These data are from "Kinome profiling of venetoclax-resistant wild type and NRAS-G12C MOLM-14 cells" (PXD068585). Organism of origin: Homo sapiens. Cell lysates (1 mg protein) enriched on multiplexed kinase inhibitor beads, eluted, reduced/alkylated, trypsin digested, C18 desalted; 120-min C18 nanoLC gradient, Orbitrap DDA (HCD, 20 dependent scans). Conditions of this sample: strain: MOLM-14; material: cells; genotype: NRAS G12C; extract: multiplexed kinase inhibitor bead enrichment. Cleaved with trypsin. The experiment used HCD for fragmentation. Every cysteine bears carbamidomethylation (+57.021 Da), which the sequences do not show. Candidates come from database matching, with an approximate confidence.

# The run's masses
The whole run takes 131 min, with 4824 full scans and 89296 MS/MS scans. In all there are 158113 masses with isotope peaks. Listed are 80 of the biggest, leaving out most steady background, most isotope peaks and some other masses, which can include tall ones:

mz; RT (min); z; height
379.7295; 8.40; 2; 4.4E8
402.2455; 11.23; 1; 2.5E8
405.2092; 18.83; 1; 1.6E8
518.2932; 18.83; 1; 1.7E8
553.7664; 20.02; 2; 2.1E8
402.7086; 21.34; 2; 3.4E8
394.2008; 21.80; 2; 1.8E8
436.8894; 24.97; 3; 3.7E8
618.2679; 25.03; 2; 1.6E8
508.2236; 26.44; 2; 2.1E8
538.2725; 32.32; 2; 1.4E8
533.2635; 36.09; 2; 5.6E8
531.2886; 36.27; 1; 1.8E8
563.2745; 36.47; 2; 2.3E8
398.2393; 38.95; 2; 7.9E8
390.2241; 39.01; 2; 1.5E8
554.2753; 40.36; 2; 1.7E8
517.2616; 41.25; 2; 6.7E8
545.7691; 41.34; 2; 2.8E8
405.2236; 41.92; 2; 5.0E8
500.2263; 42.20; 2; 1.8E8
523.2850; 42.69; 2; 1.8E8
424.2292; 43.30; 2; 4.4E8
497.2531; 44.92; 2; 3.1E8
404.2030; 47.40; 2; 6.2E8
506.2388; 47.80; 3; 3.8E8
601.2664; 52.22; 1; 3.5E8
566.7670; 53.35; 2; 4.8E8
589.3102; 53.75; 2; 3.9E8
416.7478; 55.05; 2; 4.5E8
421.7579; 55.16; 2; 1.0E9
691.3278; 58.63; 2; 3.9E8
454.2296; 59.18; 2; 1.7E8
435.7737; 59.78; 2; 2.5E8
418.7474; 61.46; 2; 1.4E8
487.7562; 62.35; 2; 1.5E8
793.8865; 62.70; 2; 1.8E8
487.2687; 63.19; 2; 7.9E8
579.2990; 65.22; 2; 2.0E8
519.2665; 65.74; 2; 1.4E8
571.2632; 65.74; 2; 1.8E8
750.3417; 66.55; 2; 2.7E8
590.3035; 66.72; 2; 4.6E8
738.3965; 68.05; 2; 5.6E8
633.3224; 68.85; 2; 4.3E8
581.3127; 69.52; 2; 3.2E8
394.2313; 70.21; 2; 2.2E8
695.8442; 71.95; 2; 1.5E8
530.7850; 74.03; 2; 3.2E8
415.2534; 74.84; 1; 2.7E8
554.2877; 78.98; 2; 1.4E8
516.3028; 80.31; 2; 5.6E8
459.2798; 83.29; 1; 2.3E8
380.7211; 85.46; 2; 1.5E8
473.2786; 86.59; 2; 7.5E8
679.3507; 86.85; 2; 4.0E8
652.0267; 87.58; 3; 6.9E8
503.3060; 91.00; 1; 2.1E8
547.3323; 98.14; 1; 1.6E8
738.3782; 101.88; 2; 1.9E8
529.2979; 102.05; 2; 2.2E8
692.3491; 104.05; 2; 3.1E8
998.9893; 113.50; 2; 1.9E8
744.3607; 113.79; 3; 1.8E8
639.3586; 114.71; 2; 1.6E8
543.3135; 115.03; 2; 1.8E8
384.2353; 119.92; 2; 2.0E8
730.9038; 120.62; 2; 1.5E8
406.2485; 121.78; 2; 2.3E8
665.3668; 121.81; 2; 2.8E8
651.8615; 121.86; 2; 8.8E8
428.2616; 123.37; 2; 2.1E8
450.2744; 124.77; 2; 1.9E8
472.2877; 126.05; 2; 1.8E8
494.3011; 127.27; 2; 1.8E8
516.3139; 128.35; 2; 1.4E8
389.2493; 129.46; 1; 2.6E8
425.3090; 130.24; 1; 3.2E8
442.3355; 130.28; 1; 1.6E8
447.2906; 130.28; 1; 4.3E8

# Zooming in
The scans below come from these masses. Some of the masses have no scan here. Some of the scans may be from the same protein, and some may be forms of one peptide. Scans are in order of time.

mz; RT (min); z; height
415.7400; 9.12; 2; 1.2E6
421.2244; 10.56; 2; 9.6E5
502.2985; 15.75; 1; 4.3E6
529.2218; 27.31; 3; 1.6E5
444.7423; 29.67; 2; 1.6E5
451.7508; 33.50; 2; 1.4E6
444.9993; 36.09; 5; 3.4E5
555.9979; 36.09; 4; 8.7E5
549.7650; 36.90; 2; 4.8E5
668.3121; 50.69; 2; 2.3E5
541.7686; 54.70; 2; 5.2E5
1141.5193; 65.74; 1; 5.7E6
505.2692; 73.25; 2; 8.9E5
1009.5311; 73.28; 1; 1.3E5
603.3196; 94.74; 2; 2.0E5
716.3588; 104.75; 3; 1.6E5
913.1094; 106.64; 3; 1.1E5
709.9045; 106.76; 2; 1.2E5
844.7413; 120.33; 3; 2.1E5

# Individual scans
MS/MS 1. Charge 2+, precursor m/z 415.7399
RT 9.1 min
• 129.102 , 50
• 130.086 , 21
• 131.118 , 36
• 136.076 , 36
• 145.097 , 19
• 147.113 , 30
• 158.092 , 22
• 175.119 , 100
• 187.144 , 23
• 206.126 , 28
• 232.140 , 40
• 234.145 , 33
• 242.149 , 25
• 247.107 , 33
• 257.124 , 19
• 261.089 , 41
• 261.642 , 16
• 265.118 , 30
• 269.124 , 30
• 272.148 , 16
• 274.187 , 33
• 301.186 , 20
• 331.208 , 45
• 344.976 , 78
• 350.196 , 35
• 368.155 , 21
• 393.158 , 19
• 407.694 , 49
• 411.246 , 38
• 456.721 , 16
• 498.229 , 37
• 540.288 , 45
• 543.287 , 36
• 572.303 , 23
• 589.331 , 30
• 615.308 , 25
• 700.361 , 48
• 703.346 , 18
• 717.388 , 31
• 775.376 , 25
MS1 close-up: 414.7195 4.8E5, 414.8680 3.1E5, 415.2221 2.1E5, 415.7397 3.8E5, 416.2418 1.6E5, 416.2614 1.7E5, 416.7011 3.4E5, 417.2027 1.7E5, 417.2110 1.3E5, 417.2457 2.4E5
ID: IQQQVSK, highly likely
Peak assignments: 129.10: y1-H2O, 130.09: y1-NH3, 147.11: y1, 234.15: y2, 242.15: b2, 350.20: y6-H2O++, 572.30: y5-NH3, 589.33: y5, 700.36: y6-NH3, 717.39: y6

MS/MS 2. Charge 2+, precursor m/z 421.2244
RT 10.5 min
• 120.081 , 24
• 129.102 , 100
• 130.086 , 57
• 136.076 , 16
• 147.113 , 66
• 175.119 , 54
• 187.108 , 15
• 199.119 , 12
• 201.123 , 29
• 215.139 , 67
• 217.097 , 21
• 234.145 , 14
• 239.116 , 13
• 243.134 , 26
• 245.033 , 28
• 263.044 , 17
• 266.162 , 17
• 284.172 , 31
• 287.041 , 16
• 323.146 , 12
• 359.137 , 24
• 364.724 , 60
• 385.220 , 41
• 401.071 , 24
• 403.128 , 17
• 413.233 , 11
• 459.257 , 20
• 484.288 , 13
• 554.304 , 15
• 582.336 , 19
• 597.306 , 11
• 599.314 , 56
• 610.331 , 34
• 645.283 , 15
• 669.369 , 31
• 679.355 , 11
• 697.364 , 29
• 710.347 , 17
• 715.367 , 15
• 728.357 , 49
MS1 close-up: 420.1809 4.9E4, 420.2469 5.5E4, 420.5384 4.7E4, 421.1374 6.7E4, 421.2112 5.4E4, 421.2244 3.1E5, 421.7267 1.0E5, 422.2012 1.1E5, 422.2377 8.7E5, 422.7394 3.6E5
ID: LEDVTHK, almost certain
Peak assignments: 129.10: y1-H2O, 130.09: y1-NH3, 147.11: y1, 215.14: a2, 243.13: b2, 266.16: y2-H2O, 284.17: y2, 385.22: y3, 484.29: y4, 599.31: y5, 710.35: y6-H2O, 728.36: y6

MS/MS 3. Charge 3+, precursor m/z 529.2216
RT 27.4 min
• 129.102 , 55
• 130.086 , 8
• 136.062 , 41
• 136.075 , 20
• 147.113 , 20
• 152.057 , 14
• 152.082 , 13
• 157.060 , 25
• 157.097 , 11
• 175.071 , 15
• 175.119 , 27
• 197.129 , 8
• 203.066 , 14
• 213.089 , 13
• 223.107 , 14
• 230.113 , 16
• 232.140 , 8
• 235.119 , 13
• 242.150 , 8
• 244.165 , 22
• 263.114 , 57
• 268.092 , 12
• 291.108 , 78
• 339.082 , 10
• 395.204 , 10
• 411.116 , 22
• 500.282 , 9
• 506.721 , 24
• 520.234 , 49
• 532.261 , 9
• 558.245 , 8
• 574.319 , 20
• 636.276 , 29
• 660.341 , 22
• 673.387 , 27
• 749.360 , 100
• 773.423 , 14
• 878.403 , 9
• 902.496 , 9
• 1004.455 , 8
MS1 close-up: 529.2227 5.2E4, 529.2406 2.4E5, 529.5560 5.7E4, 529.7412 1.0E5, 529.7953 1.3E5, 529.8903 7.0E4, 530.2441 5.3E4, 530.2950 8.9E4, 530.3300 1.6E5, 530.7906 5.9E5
ID: SDSYETENQHYGR, highly likely
Peak assignments: 136.08: imm(Y), 175.07: a2, 175.12: y1, 203.07: b2, 232.14: y2, 395.20: y3, 532.26: y4, 558.25: y9-H2O++, 1004.46: y8

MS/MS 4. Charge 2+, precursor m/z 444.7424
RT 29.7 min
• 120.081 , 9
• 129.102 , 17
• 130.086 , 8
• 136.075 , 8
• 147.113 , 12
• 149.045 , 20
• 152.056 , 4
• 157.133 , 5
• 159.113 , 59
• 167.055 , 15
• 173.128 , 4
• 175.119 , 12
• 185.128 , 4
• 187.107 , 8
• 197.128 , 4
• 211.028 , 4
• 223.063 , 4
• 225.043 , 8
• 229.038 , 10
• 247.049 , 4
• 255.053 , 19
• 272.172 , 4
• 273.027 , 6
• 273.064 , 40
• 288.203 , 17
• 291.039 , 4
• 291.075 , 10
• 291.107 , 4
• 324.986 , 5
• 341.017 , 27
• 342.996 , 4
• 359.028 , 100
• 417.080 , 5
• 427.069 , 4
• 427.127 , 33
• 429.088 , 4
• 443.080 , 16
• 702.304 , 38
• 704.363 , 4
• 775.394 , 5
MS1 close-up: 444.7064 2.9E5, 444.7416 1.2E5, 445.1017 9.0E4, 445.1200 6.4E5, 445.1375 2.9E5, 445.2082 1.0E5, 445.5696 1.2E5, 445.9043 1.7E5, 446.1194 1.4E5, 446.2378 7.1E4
ID: LAANISGDK, about even
Peak assignments: 129.10: y1-H2O, 130.09: y1-NH3, 147.11: y1, 157.13: a2, 185.13: b2, 704.36: y7, 775.39: y8

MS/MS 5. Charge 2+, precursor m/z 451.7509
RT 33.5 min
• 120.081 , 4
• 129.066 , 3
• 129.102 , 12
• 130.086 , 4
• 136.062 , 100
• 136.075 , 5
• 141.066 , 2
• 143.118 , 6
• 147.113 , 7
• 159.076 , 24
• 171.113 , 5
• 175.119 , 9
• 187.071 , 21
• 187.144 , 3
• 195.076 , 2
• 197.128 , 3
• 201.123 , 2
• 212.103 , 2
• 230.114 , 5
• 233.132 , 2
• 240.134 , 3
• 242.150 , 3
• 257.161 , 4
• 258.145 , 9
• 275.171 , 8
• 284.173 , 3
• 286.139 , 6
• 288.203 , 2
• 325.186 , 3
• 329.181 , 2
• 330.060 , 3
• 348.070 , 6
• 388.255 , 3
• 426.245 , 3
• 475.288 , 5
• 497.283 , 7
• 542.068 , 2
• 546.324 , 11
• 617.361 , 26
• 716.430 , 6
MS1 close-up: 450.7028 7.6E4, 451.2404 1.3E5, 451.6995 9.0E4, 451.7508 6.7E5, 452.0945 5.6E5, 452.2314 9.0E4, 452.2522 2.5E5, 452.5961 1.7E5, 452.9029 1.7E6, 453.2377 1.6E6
ID: DAVAASIQK, almost certain
Peak assignments: 129.10: y1-H2O, 130.09: y1-NH3, 147.11: y1, 159.08: a2, 187.07: b2, 212.10: int AAS-H2O, 230.11: int AAS, 242.15: int AVA, 257.16: y2-H2O, 258.15: a3, 275.17: y2, 286.14: b3, 329.18: int SIQ, 388.26: y3, 475.29: y4, 546.32: y5, 617.36: y6, 716.43: y7

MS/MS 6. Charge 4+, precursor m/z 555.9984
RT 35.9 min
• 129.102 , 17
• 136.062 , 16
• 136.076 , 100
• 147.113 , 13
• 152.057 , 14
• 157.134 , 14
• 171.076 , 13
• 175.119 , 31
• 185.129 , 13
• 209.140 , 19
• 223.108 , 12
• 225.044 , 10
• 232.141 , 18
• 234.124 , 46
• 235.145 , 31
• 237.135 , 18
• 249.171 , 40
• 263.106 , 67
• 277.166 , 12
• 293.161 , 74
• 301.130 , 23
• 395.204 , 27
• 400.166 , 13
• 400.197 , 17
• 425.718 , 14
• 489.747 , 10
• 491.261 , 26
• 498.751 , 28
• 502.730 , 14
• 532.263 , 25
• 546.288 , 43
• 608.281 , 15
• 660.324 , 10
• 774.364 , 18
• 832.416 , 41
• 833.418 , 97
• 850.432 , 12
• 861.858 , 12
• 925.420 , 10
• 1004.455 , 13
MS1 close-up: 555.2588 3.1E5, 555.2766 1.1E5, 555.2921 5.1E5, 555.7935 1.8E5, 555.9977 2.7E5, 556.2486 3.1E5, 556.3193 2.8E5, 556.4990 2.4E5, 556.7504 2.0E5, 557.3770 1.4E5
Against scan 3, the neutral mass is about 635.32 Da heavier. Shared peaks include scan 3's y1, y2, y3, y4 and y8.
ID: VYHVHSDSYETENQHYGR, almost certain
Peak assignments: 136.08: imm(Y), 175.12: y1, 232.14: y2, 235.15: a2, 395.20: y3, 400.20: b3, 502.73: y8++, 532.26: y4, 660.32: y5, 774.36: y6, 861.86: y14++, 925.42: b8, 1004.46: y8

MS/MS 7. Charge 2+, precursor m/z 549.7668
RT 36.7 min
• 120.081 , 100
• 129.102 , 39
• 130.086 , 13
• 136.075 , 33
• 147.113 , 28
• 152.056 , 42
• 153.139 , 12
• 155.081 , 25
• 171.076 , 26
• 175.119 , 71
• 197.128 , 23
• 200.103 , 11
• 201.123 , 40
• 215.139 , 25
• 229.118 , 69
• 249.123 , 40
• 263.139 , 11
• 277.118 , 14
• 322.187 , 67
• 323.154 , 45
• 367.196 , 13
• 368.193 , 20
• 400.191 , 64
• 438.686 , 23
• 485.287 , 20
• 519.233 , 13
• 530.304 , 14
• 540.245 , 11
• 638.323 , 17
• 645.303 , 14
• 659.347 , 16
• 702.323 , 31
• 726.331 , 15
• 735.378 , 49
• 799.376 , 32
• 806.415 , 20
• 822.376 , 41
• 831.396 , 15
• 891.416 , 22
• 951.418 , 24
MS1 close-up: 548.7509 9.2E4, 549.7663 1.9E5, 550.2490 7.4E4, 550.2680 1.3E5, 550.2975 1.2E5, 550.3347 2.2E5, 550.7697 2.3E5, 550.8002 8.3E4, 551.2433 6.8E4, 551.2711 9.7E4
ID: VEAPGPPEM(+15.99)R, almost certain
Peak assignments: 175.12: y1, 201.12: a2, 229.12: b2, 323.15: y5++, 368.19: y7-CH4SO++, 400.19: y7++, 638.32: y6-CH4SO, 645.30: y5, 702.32: y6, 735.38: y7-CH4SO, 799.38: y7, 806.42: y8-CH4SO

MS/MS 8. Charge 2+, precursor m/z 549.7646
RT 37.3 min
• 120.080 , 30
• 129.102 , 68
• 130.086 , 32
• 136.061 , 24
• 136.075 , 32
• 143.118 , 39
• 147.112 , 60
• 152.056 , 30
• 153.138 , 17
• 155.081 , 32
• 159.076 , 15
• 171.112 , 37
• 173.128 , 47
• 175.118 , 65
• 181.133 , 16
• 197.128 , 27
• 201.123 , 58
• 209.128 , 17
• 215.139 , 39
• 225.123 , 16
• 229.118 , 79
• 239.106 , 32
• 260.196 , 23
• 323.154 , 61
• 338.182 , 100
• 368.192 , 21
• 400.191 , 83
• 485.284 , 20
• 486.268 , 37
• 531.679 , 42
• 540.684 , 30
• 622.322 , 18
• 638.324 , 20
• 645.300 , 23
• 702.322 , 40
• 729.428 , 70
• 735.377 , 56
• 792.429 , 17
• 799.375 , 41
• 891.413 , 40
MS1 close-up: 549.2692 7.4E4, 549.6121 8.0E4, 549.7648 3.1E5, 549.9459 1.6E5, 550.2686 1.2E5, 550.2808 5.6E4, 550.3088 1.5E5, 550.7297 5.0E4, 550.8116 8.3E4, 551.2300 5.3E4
Same precursor as scan 7. The peaks in common include that scan's b2, y1, y5, y5++, y6, y7 and y7++.
ID: VEAPGPPEM(+15.99)R, almost certain
Peak assignments: 175.12: y1, 201.12: a2, 229.12: b2, 323.15: y5++, 368.19: y7-CH4SO++, 400.19: y7++, 638.32: y6-CH4SO, 645.30: y5, 702.32: y6, 735.38: y7-CH4SO, 799.38: y7

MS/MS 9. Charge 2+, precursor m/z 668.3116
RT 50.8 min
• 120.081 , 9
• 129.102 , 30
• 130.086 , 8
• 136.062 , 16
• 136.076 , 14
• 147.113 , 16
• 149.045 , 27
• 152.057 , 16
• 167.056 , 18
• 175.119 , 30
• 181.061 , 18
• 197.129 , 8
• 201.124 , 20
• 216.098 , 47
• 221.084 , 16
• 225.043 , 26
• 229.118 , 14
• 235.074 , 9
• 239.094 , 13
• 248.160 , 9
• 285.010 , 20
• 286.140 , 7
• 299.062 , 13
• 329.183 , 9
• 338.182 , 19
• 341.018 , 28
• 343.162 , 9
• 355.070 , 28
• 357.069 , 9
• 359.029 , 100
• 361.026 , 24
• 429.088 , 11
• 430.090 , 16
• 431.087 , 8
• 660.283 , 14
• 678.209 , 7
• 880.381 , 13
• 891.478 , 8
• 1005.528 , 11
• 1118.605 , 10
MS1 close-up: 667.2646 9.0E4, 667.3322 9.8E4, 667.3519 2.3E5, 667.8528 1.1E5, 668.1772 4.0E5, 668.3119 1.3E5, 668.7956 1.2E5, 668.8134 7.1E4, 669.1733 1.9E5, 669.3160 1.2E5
ID: VENLEQDNGW(+3.99)K, less likely
Peak assignments: 129.10: y1-H2O, 130.09: y1-NH3, 147.11: y1, 201.12: a2, 229.12: b2, 343.16: b3, 880.38: y7

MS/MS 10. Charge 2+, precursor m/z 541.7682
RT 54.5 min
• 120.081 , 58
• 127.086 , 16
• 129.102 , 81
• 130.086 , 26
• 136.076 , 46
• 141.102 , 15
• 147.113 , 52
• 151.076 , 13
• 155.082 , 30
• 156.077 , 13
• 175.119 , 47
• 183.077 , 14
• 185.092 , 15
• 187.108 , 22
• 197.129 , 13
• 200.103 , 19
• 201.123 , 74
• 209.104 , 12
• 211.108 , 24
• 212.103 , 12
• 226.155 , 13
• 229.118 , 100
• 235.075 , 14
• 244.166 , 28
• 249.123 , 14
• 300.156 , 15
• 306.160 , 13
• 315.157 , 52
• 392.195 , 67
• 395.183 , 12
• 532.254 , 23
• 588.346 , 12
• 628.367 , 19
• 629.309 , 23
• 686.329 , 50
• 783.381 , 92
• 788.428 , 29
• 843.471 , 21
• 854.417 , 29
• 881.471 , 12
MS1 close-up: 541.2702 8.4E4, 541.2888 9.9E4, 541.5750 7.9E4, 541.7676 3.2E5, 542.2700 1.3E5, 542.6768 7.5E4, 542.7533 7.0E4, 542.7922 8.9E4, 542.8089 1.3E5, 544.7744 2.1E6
Against scan 8, this peptide measures about 15.99 Da lighter. Recurring here: scan 8's b2 and y1. Shifted by that mass, divided by the ion's charge: scan 8's y5 to 629.31, y5++ to 315.16, y6 to 686.33, y7 to 783.38, y7++ to 392.20.
ID: VEAPGPPEMR, almost certain
Peak assignments: 127.09: int PG-CO, 155.08: int PG, 175.12: y1, 201.12: a2, 211.11: b2-H2O, 229.12: b2, 300.16: b3, 306.16: y2, 315.16: y5++, 392.20: y7++, 532.25: y4, 629.31: y5, 686.33: y6, 783.38: y7, 854.42: y8

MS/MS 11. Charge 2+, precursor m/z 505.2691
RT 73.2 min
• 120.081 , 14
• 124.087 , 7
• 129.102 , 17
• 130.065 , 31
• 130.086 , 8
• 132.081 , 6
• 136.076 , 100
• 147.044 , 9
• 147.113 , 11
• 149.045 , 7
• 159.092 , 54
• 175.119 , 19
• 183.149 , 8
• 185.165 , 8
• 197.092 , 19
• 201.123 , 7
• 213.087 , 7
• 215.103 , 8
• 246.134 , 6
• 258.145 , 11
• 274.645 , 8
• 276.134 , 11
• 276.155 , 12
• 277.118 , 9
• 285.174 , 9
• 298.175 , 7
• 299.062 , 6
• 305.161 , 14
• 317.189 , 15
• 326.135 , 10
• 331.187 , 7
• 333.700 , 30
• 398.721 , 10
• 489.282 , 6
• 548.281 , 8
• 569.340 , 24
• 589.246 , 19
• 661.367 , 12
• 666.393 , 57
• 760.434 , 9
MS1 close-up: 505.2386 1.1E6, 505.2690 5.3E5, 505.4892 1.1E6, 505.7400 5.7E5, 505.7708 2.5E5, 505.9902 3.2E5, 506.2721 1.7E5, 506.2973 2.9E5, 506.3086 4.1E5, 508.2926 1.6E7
ID: (+42.01)-ATEPPSPLR, almost certain
Peak assignments: 175.12: y1, 197.09: b2-H2O, 215.10: b2, 285.17: y5++, 298.18: int SPL, 326.14: b3-H2O, 333.70: y6++, 569.34: y5, 666.39: y6

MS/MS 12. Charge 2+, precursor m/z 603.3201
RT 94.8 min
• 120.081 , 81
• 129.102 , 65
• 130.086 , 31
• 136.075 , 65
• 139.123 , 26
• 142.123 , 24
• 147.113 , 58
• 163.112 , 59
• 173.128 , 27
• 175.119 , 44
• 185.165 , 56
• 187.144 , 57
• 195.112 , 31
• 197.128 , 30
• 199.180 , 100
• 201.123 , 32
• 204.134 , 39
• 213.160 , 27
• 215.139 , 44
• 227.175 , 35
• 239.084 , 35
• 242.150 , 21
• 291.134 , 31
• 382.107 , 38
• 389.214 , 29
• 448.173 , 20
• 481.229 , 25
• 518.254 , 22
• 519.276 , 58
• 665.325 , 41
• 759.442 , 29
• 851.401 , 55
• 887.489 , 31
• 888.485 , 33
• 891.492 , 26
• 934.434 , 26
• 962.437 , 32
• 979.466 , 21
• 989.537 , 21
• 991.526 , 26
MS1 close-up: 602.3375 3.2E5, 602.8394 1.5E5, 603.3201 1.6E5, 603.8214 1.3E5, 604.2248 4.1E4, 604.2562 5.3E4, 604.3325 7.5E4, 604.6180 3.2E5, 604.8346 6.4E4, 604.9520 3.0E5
ID: ILQWFENQK, almost certain
Peak assignments: 120.08: imm(F), 129.10: y1-H2O, 130.09: y1-NH3, 147.11: y1, 199.18: a2, 227.18: b2, 389.21: y3, 481.23: y7-H2O++, 518.25: y4, 665.33: y5, 851.40: y6, 962.44: y7-NH3, 979.47: y7

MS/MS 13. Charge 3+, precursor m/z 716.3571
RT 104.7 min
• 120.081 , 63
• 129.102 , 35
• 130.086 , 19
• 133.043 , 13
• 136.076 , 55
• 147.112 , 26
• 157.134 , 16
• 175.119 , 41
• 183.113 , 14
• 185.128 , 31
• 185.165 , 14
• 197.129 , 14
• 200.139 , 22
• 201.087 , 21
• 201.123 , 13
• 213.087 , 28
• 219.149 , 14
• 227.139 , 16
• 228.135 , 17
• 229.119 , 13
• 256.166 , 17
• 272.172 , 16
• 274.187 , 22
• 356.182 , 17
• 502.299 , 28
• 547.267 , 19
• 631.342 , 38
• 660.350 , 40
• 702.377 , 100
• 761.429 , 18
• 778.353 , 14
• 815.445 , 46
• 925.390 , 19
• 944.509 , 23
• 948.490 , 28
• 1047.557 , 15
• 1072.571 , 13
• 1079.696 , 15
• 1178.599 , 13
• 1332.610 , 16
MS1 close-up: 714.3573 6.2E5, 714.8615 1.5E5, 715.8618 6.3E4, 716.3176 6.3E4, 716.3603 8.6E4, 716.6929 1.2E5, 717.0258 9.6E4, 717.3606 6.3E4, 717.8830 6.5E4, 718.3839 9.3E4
ID: VFYHLPTGCQEIAEVEVR, almost certain
Peak assignments: 120.08: imm(F), 133.04: imm(C(cam)), 136.08: imm(Y), 157.13: int IA-CO, 175.12: y1, 185.13: int IA, 201.09: int AE, 201.12: int EV-CO, 219.15: a2, 229.12: int EV, 274.19: y2, 502.30: y4, 547.27: b4, 631.34: y5, 660.35: b5, 702.38: y6, 944.51: y8, 1072.57: y9, 1332.61: b11

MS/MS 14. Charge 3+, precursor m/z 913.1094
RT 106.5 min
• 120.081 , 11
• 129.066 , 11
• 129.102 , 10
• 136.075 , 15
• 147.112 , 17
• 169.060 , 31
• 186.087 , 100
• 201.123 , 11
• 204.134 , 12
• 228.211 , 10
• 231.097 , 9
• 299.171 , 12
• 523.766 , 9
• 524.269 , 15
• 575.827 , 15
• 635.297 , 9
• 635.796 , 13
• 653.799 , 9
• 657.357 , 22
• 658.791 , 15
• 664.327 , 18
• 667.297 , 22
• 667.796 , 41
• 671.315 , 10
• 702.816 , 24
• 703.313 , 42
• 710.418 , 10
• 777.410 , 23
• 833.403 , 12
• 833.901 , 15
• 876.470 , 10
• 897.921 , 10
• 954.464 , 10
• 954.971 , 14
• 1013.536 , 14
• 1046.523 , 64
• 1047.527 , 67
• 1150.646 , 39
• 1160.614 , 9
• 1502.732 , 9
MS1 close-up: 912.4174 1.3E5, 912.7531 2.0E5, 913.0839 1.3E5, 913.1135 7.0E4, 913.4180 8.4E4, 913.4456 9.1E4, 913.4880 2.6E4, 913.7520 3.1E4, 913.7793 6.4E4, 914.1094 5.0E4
ID: GQLSDTEVLEYNNNFHVLSSTANGK, almost certain
Peak assignments: 120.08: imm(F), 129.10: y1-H2O, 136.08: imm(Y), 147.11: y1, 169.06: b2-NH3, 186.09: b2, 204.13: y2, 299.17: b3, 664.33: y7, 777.41: y8, 833.40: y15++, 833.90: y15++ isotope, 876.47: y9, 897.92: y16++, 954.46: y17++, 954.97: y17++ isotope, 1013.54: y10, 1160.61: y11, 1502.73: y14

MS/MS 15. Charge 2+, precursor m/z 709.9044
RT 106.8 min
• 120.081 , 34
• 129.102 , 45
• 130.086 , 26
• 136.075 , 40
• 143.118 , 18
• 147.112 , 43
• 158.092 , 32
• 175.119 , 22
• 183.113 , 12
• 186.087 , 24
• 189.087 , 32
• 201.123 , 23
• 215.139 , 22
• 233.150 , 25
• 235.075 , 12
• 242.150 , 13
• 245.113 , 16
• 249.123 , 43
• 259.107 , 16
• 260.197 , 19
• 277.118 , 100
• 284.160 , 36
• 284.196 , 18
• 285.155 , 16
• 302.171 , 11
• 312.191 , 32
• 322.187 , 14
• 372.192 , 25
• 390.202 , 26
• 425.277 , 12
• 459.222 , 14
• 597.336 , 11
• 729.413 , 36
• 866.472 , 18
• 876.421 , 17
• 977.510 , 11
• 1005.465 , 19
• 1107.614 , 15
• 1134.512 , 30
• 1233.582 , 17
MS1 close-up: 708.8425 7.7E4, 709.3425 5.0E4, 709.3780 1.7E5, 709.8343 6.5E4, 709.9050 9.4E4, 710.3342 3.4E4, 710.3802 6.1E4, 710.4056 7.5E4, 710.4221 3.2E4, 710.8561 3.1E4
ID: (+42.01)-VGILQHPDGTVLK, highly likely
Peak assignments: 129.10: y1-H2O, 130.09: y1-NH3, 147.11: y1, 260.20: y2, 284.20: a3, 312.19: b3, 425.28: b4, 729.41: y7, 866.47: y8, 977.51: y9-NH3, 1107.61: y10

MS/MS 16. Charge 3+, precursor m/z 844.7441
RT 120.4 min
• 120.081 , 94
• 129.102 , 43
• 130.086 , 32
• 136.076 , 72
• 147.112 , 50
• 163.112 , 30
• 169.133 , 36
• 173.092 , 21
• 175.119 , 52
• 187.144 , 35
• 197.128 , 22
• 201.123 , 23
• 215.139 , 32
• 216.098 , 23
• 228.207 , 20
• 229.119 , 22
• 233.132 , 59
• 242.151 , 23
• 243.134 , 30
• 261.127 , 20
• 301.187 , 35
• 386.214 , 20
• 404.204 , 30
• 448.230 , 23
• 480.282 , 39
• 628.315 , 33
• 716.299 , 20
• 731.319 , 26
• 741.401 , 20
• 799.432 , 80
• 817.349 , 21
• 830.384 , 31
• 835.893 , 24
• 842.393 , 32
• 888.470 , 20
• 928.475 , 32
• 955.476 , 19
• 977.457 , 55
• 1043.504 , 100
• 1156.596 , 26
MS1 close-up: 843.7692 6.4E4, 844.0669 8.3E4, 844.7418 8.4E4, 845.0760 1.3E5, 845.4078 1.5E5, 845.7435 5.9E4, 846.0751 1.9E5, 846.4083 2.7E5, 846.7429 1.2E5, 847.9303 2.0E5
ID: M(+15.99)IDFAHVFPSNTIDEGYVYGLK, highly likely
Peak assignments: 120.08: imm(F), 129.10: y1-H2O, 130.09: y1-NH3, 136.08: imm(Y), 147.11: y1, 187.14: int TI-CO, 197.13: b2-CH4SO, 201.12: int ID-CO, 215.14: int TI, 216.10: int NT, 229.12: int ID, 233.13: a2, 261.13: b2, 480.28: y4, 731.32: b6, 799.43: y7, 830.38: b7, 928.48: y8, 977.46: b8, 1043.50: y9, 1156.60: y10

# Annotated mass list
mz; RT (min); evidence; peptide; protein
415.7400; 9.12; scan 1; IQQQVSK; IPMK
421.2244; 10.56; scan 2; LEDVTHK; IPMK
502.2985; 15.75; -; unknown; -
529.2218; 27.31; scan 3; SDSYETENQHYGR; IPMK
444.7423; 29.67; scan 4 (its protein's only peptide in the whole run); LAANISGDK (only a guess); NIP7, if the peptide is right (rests on one peptide)
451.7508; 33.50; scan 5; DAVAASIQK; IPMK
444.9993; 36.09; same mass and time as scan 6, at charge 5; VYHVHSDSYETENQHYGR; IPMK
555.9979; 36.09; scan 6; VYHVHSDSYETENQHYGR; IPMK
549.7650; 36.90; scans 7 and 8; VEAPGPPEM(+15.99)R; IPMK
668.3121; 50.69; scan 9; VENLEQDNGW(+3.99)K (only a guess); IPMK, if the peptide is right
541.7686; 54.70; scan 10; VEAPGPPEMR; IPMK
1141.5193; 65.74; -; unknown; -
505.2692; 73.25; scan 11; (+42.01)-ATEPPSPLR; IPMK
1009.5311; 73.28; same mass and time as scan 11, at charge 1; (+42.01)-ATEPPSPLR; IPMK
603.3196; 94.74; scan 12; ILQWFENQK; IPMK
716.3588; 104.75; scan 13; VFYHLPTGCQEIAEVEVR; IPMK
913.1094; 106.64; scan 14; GQLSDTEVLEYNNNFHVLSSTANGK; IPMK
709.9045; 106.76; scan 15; (+42.01)-VGILQHPDGTVLK; IPMK
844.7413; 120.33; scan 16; M(+15.99)IDFAHVFPSNTIDEGYVYGLK; IPMK

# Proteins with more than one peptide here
- Scans 1, 2, 3, 5, 6, 7, 8, 10, 11, 12, 13, 14, 15 and 16: 12 peptides of Inositol polyphosphate multikinase (IPMK, Q8NFU5). These scans cover residues 2-20, 63-75, 130-136, 161-167, 183-200, 224-232, 236-244, 281-305 and 365-404 of its 416 residues. Scan 9 may belong here too.